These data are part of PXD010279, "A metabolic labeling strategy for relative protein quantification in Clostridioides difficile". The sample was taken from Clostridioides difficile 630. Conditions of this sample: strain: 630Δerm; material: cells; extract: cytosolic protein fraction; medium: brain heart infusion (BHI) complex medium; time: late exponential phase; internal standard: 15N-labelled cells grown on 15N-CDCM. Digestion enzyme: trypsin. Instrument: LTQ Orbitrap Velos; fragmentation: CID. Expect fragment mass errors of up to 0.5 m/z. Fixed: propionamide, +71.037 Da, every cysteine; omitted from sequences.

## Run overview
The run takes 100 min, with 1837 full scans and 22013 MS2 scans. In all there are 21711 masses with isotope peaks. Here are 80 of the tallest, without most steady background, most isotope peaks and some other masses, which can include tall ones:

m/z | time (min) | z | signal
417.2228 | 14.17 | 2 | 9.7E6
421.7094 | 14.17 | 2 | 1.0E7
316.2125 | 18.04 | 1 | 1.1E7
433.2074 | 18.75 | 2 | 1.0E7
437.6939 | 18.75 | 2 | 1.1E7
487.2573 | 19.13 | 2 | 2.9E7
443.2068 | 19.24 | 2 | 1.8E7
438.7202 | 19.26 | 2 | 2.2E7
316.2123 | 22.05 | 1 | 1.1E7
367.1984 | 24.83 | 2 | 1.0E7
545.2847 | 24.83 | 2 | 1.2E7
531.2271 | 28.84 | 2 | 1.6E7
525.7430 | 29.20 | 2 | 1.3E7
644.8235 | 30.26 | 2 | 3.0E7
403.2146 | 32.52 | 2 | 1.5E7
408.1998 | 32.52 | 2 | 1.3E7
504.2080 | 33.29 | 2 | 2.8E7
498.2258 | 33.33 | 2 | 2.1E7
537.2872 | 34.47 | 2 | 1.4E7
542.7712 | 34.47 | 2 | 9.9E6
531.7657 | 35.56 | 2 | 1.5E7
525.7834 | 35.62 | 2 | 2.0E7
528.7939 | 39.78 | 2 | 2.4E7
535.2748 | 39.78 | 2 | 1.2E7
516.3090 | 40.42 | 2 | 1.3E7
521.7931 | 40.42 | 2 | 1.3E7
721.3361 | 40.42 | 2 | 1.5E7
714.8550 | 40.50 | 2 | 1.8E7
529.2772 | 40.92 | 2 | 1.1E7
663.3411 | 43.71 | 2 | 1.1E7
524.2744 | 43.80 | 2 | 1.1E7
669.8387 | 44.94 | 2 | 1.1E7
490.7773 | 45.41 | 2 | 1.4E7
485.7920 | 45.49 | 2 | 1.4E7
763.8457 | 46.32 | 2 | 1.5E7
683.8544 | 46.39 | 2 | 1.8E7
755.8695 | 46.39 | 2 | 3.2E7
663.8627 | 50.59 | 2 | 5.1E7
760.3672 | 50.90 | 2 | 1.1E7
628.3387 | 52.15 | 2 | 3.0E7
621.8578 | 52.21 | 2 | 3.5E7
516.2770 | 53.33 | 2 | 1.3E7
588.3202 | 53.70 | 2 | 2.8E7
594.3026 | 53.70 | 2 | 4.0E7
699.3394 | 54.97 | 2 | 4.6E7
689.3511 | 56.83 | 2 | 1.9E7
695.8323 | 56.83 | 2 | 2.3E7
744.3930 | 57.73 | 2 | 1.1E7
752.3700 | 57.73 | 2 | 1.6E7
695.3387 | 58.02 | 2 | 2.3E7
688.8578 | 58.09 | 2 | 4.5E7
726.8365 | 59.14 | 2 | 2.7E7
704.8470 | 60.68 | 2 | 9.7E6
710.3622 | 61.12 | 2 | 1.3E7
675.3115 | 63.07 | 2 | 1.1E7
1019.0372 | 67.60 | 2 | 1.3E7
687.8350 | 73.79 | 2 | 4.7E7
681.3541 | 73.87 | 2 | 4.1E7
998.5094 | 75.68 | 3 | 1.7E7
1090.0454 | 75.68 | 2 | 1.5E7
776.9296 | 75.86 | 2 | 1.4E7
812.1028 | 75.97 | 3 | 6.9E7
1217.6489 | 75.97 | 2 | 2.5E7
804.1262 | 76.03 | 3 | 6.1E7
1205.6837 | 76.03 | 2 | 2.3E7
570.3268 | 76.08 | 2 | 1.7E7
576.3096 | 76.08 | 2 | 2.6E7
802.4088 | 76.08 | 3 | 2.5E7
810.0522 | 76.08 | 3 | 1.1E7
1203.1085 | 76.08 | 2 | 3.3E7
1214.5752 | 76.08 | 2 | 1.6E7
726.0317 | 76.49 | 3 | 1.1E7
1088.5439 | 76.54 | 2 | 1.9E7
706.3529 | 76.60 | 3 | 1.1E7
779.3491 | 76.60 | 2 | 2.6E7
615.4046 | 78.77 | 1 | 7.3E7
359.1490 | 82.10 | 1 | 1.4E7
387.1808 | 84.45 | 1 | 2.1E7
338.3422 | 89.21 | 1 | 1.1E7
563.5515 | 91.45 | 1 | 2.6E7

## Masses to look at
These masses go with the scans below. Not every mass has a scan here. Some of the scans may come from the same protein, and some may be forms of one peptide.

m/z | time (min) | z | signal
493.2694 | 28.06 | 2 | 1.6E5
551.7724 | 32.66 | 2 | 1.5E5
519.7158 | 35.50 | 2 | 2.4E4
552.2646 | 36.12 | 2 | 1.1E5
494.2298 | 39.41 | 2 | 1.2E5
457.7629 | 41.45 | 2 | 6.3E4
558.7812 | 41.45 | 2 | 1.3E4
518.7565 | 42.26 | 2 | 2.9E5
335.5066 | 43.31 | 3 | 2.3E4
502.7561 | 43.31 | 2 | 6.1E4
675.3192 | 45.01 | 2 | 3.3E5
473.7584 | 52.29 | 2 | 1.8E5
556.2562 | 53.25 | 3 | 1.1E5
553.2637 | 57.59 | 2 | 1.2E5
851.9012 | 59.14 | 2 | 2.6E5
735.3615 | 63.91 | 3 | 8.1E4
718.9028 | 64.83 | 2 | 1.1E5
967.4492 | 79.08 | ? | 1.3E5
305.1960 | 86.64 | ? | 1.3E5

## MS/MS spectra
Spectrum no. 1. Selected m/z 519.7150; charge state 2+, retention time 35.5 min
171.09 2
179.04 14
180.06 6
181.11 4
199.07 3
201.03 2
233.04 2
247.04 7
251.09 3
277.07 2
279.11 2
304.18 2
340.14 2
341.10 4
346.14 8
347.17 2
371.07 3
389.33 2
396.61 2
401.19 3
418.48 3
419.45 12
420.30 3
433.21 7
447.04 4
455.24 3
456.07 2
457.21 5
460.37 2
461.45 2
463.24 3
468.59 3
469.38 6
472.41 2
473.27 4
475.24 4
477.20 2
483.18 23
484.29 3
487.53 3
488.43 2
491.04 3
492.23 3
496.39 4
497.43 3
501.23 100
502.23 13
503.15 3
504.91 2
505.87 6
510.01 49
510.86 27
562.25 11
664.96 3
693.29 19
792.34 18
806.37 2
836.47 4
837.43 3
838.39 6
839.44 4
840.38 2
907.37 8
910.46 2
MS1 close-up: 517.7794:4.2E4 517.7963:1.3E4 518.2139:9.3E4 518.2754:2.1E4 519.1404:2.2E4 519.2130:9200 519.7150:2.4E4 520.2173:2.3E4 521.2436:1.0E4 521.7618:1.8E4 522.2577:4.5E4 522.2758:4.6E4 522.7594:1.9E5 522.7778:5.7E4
Likeliest peptide: MDVMEEER [0.99]
What each peak is:
m/z 693.29: y5
m/z 792.34: y6
m/z 562.25: y4
m/z 907.37: y7
m/z 346.14: b3
m/z 247.04: b2
m/z 433.21: y3
m/z 477.20: b4
m/z 304.18: y2

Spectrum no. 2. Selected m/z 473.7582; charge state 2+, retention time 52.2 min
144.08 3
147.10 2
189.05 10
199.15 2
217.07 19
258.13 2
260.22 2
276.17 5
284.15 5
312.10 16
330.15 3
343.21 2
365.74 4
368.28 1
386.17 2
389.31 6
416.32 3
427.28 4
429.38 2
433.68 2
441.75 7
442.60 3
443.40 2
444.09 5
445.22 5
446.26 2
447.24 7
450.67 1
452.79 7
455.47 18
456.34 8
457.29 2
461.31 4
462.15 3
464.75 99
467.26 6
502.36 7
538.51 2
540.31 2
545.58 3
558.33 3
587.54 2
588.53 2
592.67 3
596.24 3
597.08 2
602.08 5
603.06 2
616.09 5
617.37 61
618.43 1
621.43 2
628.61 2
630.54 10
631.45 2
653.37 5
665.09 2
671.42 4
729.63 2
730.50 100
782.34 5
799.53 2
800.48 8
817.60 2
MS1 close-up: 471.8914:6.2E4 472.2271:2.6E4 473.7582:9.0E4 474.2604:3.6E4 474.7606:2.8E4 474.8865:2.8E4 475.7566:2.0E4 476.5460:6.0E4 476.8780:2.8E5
Likeliest peptide: DTLDLIEK [0.99]
What each peak is:
m/z 730.50: y6
m/z 464.75: prec-H2O^2+
m/z 617.37: y5
m/z 217.07: b2
m/z 312.10: b3-H2O
m/z 189.05: a2
m/z 800.48: b7
m/z 502.36: y4
m/z 389.31: y3
m/z 782.34: b7-H2O
m/z 276.17: y2
m/z 653.37: b6-H2O
m/z 445.22: b4
m/z 671.42: b6
m/z 427.28: b4-H2O
m/z 365.74: y6^2+
m/z 558.33: b5
m/z 416.32: y7^2+
m/z 330.15: b3
m/z 540.31: b5-H2O
m/z 618.43: y5 isotope

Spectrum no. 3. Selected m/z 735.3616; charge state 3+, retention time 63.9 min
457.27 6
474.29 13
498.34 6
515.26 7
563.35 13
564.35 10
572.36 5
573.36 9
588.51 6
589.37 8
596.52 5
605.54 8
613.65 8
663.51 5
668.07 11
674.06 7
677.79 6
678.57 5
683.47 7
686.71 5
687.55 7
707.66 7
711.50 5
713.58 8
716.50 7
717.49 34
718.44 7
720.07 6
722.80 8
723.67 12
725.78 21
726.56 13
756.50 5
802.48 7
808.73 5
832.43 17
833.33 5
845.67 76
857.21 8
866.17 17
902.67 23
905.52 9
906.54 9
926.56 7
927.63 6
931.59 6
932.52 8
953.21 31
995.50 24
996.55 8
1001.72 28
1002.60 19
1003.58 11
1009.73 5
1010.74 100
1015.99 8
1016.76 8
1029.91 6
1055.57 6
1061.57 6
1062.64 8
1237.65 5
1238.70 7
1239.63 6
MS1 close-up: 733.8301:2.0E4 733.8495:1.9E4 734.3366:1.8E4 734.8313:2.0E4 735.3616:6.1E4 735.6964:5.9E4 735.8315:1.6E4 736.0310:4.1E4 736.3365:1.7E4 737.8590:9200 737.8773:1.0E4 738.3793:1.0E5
Likeliest peptide: ALDTNPNLKELYDQDPETK [0.99]
What each peak is:
m/z 1010.74: y17^2+
m/z 845.67: y14^2+
m/z 717.49: y6
m/z 953.21: y16^2+
m/z 1001.72: y17-H2O^2+
m/z 995.50: y8
m/z 902.67: y15^2+
m/z 832.43: y7
m/z 866.17: b15^2+
m/z 474.29: y4
m/z 905.52: b16-H2O^2+
m/z 996.55: y8 isotope
m/z 605.54: b11^2+
m/z 589.37: y5
m/z 515.26: b5
m/z 683.47: y11^2+
m/z 718.44: y6 isotope
m/z 457.27: y4-NH3
m/z 572.36: y5-NH3
m/z 833.33: y7 isotope
m/z 1237.65: y10

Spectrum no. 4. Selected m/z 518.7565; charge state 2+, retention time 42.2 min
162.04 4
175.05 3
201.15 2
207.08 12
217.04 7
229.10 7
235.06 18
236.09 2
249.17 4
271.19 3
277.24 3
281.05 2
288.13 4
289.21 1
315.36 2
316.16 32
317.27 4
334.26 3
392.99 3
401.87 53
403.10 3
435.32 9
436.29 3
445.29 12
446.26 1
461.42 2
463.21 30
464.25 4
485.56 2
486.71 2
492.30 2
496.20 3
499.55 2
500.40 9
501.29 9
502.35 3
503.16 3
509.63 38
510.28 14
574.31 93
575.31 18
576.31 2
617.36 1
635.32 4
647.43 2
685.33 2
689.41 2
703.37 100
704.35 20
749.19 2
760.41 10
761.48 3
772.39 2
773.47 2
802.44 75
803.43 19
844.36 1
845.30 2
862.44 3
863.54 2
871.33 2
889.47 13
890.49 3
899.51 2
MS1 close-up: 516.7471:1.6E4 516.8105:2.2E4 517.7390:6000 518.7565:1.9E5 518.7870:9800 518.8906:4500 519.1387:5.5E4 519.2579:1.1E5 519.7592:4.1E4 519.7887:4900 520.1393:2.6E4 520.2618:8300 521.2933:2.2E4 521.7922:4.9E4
Likeliest peptide: FSVEGDNIR [0.99]
What each peak is:
m/z 703.37: y6
m/z 574.31: y5
m/z 802.44: y7
m/z 401.87: y7^2+
m/z 509.63: prec-H2O^2+
m/z 316.16: b3-H2O
m/z 463.21: b4
m/z 704.35: y6 isotope
m/z 803.43: y7 isotope
m/z 235.06: b2
m/z 575.31: y5 isotope
m/z 889.47: y8
m/z 207.08: a2
m/z 445.29: y8^2+ or b4-H2O
m/z 435.32: a4
m/z 217.04: b2-H2O
m/z 464.25: b4 isotope
m/z 635.32: b6
m/z 288.13: y2
m/z 890.49: y8 isotope
m/z 862.44: b8
m/z 271.19: y2-NH3
m/z 175.05: y1
m/z 334.26: b3
m/z 845.30: b8-NH3
m/z 685.33: y6-H2O
m/z 749.19: b7
m/z 863.54: b8 isotope
m/z 844.36: b8-H2O

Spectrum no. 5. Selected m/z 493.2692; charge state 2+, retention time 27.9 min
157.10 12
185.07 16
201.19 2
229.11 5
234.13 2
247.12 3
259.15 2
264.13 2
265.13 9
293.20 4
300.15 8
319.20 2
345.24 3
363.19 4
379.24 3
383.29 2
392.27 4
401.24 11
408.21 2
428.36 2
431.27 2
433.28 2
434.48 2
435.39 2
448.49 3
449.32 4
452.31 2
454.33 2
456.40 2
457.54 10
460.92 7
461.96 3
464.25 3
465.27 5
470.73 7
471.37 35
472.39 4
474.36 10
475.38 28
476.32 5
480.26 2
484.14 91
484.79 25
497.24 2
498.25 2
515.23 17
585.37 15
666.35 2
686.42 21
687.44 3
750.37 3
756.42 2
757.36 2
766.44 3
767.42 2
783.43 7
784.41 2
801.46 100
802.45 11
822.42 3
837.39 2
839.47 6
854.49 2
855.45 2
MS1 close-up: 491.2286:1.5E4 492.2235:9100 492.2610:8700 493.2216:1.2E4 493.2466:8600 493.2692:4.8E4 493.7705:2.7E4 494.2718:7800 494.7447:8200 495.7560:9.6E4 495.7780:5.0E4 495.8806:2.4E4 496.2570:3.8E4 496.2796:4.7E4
Likeliest peptide: ALDTNPNLK [0.99]
What each peak is:
m/z 801.46: y7
m/z 484.14: prec-H2O^2+
m/z 471.37: y4
m/z 686.42: y6
m/z 515.23: b5
m/z 185.07: b2
m/z 585.37: y5
m/z 157.10: a2
m/z 401.24: b4
m/z 802.45: y7 isotope
m/z 300.15: b3
m/z 783.43: y7-H2O
m/z 839.47: b8
m/z 293.20: y5^2+
m/z 472.39: y4 isotope
m/z 822.42: b8-NH3
m/z 687.44: y6 isotope
m/z 498.25: b5-NH3

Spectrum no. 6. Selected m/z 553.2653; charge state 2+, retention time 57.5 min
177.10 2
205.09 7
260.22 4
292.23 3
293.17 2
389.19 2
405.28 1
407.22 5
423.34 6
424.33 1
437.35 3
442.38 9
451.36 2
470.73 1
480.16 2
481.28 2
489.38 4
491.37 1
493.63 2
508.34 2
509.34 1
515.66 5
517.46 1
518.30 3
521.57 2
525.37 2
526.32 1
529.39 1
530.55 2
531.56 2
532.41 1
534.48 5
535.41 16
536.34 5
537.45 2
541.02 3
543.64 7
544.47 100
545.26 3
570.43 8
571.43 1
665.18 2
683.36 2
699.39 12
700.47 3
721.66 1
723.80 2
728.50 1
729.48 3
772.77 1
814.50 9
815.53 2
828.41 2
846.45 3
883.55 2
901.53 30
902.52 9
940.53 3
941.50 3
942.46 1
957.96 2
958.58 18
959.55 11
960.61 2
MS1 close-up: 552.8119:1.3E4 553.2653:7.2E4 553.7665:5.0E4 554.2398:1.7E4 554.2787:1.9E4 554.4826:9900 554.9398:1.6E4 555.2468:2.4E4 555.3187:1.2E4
Likeliest peptide: FGSDEFYLK [0.99]
What each peak is:
m/z 544.47: prec-H2O^2+
m/z 901.53: y7
m/z 958.58: y8
m/z 699.39: y5
m/z 959.55: b8
m/z 814.50: y6
m/z 902.52: y7 isotope
m/z 442.38: y7-H2O^2+
m/z 570.43: y4
m/z 205.09: b2
m/z 423.34: y3
m/z 407.22: b4
m/z 536.34: b5
m/z 260.22: y2
m/z 846.45: b7
m/z 700.47: y5 isotope
m/z 292.23: b3
m/z 518.30: b5-H2O
m/z 940.53: y8-H2O
m/z 815.53: y6 isotope
m/z 389.19: b4-H2O
m/z 960.61: b8 isotope
m/z 883.55: y7-H2O
m/z 537.45: b5 isotope
m/z 571.43: y4 isotope
m/z 424.33: y3 isotope

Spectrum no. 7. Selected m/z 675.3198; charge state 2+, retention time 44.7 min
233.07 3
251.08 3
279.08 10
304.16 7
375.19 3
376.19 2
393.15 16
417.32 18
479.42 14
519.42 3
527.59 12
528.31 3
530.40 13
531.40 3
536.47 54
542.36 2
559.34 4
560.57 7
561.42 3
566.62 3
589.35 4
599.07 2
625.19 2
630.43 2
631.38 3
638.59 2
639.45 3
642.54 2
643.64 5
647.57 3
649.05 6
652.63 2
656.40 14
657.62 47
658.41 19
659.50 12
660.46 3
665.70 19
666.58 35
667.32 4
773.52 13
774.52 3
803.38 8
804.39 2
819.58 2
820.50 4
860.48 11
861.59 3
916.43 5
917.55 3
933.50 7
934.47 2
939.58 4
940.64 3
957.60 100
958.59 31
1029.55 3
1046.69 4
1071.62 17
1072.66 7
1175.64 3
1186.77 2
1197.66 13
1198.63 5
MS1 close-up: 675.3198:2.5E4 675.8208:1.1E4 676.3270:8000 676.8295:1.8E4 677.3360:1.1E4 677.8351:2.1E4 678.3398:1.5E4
Likeliest peptide: YDNPSNEILER [0.99]
What each peak is:
m/z 957.60: y8
m/z 536.47: y9^2+
m/z 666.58: prec-H2O^2+
m/z 958.59: y8 isotope
m/z 417.32: y3
m/z 1071.62: y9
m/z 393.15: b3
m/z 479.42: y8^2+
m/z 530.40: y4
m/z 773.52: y6
m/z 527.59: y9-H2O^2+
m/z 860.48: y7
m/z 279.08: b2
m/z 803.38: b7-NH3
m/z 1072.66: y9 isotope
m/z 933.50: b8
m/z 304.16: y2
m/z 916.43: b8-NH3
m/z 939.58: y8-H2O
m/z 1046.69: b9
m/z 559.34: b5-H2O
m/z 820.50: b7
m/z 861.59: y7 isotope
m/z 917.55: b8-NH3 isotope
m/z 1175.64: b10
m/z 251.08: a2
m/z 375.19: b3-H2O
m/z 531.40: y4 isotope
m/z 774.52: y6 isotope
m/z 1029.55: b9-NH3
m/z 804.39: b7-NH3 isotope
m/z 934.47: b8 isotope
m/z 1186.77: y10

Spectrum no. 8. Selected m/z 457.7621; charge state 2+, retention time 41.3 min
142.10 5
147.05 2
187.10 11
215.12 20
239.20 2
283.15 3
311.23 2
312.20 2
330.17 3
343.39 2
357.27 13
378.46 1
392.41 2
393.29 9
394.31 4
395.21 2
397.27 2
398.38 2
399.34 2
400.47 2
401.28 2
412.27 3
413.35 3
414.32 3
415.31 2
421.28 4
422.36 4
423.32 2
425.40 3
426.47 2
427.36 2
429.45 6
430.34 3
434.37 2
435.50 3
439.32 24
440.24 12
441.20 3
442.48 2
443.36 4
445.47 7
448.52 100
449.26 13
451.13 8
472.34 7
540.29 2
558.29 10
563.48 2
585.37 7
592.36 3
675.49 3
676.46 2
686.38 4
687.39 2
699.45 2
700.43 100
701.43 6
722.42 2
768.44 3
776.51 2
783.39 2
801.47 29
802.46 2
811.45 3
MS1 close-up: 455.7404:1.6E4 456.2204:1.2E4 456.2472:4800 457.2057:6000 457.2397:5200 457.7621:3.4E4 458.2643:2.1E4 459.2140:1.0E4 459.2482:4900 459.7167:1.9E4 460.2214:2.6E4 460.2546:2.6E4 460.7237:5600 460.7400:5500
Likeliest peptide: ITDIDPIK [0.99]
What each peak is:
m/z 700.43: y6
m/z 448.52: prec-H2O^2+
m/z 801.47: y7
m/z 215.12: b2
m/z 357.27: y3
m/z 187.10: a2
m/z 558.29: b5
m/z 585.37: y5
m/z 472.34: y4
m/z 701.43: y6 isotope
m/z 443.36: b4
m/z 330.17: b3
m/z 768.44: b7
m/z 312.20: b3-H2O
m/z 802.46: y7 isotope
m/z 147.05: y1
m/z 783.39: y7-H2O
m/z 540.29: b5-H2O

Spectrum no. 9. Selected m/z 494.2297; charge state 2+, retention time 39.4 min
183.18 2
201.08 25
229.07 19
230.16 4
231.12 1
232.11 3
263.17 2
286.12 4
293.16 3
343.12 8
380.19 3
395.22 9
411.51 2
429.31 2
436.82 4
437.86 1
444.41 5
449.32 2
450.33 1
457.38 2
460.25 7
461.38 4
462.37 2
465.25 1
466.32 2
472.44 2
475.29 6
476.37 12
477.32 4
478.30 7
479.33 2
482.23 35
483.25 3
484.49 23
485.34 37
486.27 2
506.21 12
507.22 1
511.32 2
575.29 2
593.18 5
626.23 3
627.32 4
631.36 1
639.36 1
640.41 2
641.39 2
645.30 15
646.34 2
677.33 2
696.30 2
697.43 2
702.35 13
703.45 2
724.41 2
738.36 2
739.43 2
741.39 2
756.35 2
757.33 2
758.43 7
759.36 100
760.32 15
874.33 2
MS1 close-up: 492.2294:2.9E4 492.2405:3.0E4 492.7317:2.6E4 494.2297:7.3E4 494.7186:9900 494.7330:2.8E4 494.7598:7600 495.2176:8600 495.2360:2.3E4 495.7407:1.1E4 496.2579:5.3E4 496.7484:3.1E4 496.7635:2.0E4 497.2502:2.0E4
Likeliest peptide: DLGGYSYGR [0.99]
What each peak is:
m/z 759.36: y7
m/z 485.34: prec-H2O^2+
m/z 482.23: y4
m/z 201.08: a2
m/z 229.07: b2
m/z 645.30: y5
m/z 760.32: y7 isotope
m/z 702.35: y6
m/z 506.21: b5
m/z 395.22: y3
m/z 343.12: b4
m/z 593.18: b6
m/z 286.12: b3
m/z 627.32: y5-H2O
m/z 436.82: y8^2+
m/z 483.25: y4 isotope
m/z 380.19: y7^2+
m/z 232.11: y2
m/z 738.36: b7-H2O
m/z 646.34: y5 isotope
m/z 703.45: y6 isotope
m/z 507.22: b5 isotope

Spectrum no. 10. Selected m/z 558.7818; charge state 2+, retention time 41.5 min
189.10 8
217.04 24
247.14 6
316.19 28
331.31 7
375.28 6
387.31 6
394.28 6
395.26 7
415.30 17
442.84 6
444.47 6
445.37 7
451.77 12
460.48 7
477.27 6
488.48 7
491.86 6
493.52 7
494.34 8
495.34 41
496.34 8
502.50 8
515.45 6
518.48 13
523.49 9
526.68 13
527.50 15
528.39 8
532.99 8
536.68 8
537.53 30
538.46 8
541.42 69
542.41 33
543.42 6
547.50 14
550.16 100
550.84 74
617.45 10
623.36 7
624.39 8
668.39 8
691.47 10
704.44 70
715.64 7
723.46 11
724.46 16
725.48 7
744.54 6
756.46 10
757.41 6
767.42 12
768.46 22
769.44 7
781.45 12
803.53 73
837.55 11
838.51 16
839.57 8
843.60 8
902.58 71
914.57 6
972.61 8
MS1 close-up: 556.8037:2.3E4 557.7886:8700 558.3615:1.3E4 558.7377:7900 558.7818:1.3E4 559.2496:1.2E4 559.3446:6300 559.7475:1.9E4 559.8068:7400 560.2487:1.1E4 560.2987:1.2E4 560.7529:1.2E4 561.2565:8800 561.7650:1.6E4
Likeliest peptide: no peptide assigned

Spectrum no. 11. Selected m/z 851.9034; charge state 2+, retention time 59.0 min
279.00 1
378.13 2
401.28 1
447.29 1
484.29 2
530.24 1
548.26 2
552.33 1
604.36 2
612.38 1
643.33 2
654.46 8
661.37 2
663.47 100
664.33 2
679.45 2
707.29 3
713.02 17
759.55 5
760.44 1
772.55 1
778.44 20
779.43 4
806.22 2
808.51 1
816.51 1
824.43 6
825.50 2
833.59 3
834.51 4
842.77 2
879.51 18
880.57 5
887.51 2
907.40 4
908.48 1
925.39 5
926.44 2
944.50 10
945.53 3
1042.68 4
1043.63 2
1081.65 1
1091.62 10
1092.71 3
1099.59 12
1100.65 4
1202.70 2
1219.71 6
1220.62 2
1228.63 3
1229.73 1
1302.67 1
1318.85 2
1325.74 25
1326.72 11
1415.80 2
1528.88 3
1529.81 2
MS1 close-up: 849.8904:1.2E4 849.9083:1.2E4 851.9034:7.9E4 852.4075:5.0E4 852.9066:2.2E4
Likeliest peptide: YDVPEGYTPETYLR [0.99]
What each peak is:
m/z 663.47: y11^2+
m/z 1325.74: y11
m/z 778.44: y6
m/z 879.51: y7
m/z 713.02: y12^2+
m/z 1099.59: y9
m/z 1326.72: y11 isotope
m/z 654.46: y11-H2O^2+
m/z 824.43: b7
m/z 880.57: y7 isotope
m/z 925.39: b8
m/z 1042.68: y8
m/z 779.43: y6 isotope
m/z 907.40: b8-H2O
m/z 1100.65: y9 isotope
m/z 1528.88: b13
m/z 1228.63: y10
m/z 926.44: b8 isotope
m/z 378.13: b3
m/z 825.50: b7 isotope
m/z 643.33: b6-H2O
m/z 1529.81: b13 isotope
m/z 604.36: b5
m/z 661.37: b6
m/z 1043.63: y8 isotope
m/z 908.48: b8-H2O isotope
m/z 1229.73: y10 isotope
m/z 552.33: y4

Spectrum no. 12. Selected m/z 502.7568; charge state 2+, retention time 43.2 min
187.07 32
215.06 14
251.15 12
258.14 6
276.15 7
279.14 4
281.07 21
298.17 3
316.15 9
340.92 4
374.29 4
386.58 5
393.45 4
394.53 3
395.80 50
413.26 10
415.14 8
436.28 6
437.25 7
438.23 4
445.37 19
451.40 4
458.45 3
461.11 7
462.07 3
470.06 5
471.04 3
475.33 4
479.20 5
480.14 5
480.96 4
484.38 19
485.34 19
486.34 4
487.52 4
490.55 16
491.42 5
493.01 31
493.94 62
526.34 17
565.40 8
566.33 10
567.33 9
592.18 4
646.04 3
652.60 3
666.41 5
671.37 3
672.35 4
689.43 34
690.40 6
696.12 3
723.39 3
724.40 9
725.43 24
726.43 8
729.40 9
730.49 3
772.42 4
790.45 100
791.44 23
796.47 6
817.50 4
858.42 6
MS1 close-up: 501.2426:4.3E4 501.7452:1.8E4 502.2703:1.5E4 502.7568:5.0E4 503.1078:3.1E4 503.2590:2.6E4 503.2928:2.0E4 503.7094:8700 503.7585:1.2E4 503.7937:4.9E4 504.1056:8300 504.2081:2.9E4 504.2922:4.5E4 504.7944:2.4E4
Likeliest peptide: DVTYLHEK [0.99]
What each peak is:
m/z 790.45: y6
m/z 493.94: prec-H2O^2+
m/z 395.80: y6^2+
m/z 689.43: y5
m/z 187.07: a2
m/z 791.44: y6 isotope
m/z 445.37: y7^2+
m/z 526.34: y4
m/z 215.06: b2
m/z 413.26: y3
m/z 316.15: b3
m/z 729.40: b6
m/z 276.15: y2
m/z 690.40: y5 isotope
m/z 858.42: b7
m/z 258.14: y2-H2O
m/z 479.20: b4
m/z 772.42: y6-H2O
m/z 672.35: y5-NH3
m/z 671.37: y5-H2O
m/z 298.17: b3-H2O
m/z 730.49: b6 isotope

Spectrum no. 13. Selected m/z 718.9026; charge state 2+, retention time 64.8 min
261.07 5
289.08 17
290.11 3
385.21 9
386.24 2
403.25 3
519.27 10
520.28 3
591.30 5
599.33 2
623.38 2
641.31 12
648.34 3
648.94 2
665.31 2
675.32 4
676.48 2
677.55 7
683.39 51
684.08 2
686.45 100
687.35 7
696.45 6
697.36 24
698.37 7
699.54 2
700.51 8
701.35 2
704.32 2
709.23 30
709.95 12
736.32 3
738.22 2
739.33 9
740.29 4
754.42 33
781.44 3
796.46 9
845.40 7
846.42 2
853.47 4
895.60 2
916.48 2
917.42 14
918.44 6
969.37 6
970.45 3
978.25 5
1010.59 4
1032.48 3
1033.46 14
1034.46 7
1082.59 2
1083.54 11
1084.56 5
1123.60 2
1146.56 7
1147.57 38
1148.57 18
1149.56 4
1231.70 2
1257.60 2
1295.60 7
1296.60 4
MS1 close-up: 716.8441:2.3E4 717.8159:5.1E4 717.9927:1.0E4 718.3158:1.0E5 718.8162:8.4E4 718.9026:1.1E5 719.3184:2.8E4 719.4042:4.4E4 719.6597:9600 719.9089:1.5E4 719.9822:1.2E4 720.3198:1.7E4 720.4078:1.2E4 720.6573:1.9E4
Likeliest peptide: ALEIDVLPPDINK [0.99]
What each peak is:
m/z 683.39: y6
m/z 754.42: b7
m/z 709.95: prec-H2O^2+
m/z 641.31: b6
m/z 796.46: y7
m/z 261.07: y2
m/z 1010.59: y9
m/z 736.32: b7-H2O
m/z 895.60: y8
m/z 623.38: b6-H2O
m/z 665.31: y6-H2O

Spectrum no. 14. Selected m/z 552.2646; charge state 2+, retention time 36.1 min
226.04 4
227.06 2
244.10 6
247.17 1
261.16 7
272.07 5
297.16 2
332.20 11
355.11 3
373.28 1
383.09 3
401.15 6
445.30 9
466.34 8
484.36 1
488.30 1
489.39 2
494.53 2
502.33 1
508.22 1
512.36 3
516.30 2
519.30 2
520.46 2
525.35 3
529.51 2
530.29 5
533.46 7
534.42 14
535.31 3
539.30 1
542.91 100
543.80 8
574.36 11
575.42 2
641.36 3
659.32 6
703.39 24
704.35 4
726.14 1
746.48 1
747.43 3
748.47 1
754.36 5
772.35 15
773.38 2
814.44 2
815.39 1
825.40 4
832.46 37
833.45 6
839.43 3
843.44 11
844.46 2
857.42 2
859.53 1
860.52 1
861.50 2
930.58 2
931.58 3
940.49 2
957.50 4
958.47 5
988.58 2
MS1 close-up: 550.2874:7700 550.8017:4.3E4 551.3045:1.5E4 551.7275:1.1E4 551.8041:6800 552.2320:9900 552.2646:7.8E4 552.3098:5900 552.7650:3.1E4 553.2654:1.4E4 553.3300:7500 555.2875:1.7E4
Likeliest peptide: N[Deamidated]GVEEEIANK [0.99]
What each peak is:
m/z 542.91: prec-H2O^2+
m/z 832.46: y7
m/z 703.39: y6
m/z 772.35: b7
m/z 843.44: b8
m/z 332.20: y3
m/z 574.36: y5
m/z 445.30: y4
m/z 466.34: y8^2+
m/z 261.16: y2
m/z 833.45: y7 isotope
m/z 401.15: b4
m/z 659.32: b6
m/z 272.07: b3
m/z 530.29: b5
m/z 754.36: b7-H2O
m/z 825.40: b8-H2O
m/z 957.50: b9
m/z 704.35: y6 isotope
m/z 641.36: b6-H2O
m/z 383.09: b4-H2O
m/z 512.36: b5-H2O
m/z 931.58: y8
m/z 814.44: y7-H2O
m/z 773.38: b7 isotope
m/z 844.46: b8 isotope
m/z 575.42: y5 isotope

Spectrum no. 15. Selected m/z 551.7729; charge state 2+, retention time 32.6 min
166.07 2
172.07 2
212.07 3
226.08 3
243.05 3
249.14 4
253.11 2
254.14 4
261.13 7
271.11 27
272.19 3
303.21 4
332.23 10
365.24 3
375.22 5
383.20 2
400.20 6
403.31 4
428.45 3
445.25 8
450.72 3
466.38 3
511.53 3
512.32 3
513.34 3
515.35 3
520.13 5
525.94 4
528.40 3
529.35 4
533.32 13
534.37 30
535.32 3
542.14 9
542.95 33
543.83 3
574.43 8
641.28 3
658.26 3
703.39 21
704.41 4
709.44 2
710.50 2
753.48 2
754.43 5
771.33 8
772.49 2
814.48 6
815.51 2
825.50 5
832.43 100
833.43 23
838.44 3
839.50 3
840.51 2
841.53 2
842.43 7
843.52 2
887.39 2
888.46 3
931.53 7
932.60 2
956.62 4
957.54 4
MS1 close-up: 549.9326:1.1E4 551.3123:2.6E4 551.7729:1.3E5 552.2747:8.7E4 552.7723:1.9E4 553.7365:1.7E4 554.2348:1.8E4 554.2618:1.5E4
Compared with scan 14, the neutral mass is about 0.98 Da lighter. Recurring here: scan 14's y2, y3, y4, y5, y6, y7 and y8.
Likeliest peptide: NGVEEEIANK [0.99]
What each peak is:
m/z 832.43: y7
m/z 542.95: prec-H2O^2+
m/z 271.11: b3
m/z 833.43: y7 isotope
m/z 703.39: y6
m/z 332.23: y3
m/z 771.33: b7
m/z 445.25: y4
m/z 574.43: y5
m/z 931.53: y8
m/z 842.43: b8
m/z 261.13: y2
m/z 400.20: b4
m/z 754.43: b7-NH3
m/z 254.14: b3-NH3
m/z 704.41: y6 isotope
m/z 529.35: b5
m/z 658.26: b6
m/z 641.28: b6-NH3
m/z 512.32: b5-NH3
m/z 172.07: b2
m/z 932.60: y8 isotope
m/z 843.52: b8 isotope
m/z 772.49: b7 isotope
m/z 383.20: b4-NH3
m/z 253.11: b3-H2O

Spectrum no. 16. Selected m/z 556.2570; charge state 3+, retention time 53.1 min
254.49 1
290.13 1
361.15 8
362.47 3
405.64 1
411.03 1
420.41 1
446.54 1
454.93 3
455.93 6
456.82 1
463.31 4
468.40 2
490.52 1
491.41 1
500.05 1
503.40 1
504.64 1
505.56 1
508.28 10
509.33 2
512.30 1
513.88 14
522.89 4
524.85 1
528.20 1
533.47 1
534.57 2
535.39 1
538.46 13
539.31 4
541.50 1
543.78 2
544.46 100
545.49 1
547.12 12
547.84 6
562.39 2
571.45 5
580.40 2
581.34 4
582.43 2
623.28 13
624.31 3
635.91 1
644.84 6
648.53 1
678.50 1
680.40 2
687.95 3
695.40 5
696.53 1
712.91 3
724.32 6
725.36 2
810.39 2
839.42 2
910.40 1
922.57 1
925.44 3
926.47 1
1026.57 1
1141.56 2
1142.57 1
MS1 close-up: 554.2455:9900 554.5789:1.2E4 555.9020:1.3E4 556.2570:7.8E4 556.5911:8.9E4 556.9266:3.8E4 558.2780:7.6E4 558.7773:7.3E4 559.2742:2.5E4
Likeliest peptide: EIKDINDDTDFADR [0.99]
What each peak is:
m/z 513.88: b9-H2O^2+
m/z 623.28: y5
m/z 508.28: y4
m/z 361.15: y3
m/z 724.32: y6
m/z 644.84: b11-H2O^2+
m/z 695.40: b6-H2O
m/z 581.34: b5-H2O
m/z 522.89: b9^2+
m/z 463.31: b8-H2O^2+
m/z 925.44: b8-H2O
m/z 624.31: y5 isotope
m/z 712.91: y12^2+
m/z 1141.56: b10-H2O
m/z 580.40: b10^2+
m/z 509.33: y4 isotope
m/z 680.40: b12-H2O^2+
m/z 534.57: y9^2+
m/z 810.39: b7-H2O
m/z 725.36: y6 isotope
m/z 582.43: b5-H2O isotope
m/z 1142.57: b10-H2O isotope
m/z 926.47: b8-H2O isotope
m/z 696.53: b6-H2O isotope

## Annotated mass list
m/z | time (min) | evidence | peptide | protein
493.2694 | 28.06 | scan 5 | ALDTNPNLK | dnaE
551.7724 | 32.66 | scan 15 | NGVEEEIANK | dnaE
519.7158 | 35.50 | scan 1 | MDVMEEER | dnaE
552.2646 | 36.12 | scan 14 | N[Deamidated]GVEEEIANK | dnaE
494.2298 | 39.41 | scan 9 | DLGGYSYGR | dnaE
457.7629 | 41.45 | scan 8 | ITDIDPIK | dnaE
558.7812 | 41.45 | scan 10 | unassigned | -
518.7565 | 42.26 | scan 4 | FSVEGDNIR | dnaE
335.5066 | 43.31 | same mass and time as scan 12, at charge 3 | DVTYLHEK | dnaE
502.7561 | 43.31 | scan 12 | DVTYLHEK | dnaE
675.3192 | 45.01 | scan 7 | YDNPSNEILER | dnaE
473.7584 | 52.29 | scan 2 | DTLDLIEK | dnaE
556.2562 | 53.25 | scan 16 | EIKDINDDTDFADR | dnaE
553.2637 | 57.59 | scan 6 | FGSDEFYLK | dnaE
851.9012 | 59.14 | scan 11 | YDVPEGYTPETYLR | dnaE
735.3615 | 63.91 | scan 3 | ALDTNPNLKELYDQDPETK | dnaE
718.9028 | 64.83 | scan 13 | ALEIDVLPPDINK | dnaE
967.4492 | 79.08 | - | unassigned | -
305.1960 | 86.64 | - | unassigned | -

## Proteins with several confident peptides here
- Scans 1, 2, 3, 4, 5, 6, 7, 8, 9, 11, 12, 13, 14, 15 and 16: 14 peptides of DNA polymerase III subunit alpha (dnaE, Q180P3). These scans cover residues 239-247, 287-300, 311-321, 373-380, 471-489, 562-569, 654-661, 685-693, 706-713, 735-744, 807-819, 824-832 and 1080-1093 of its 1189 residues.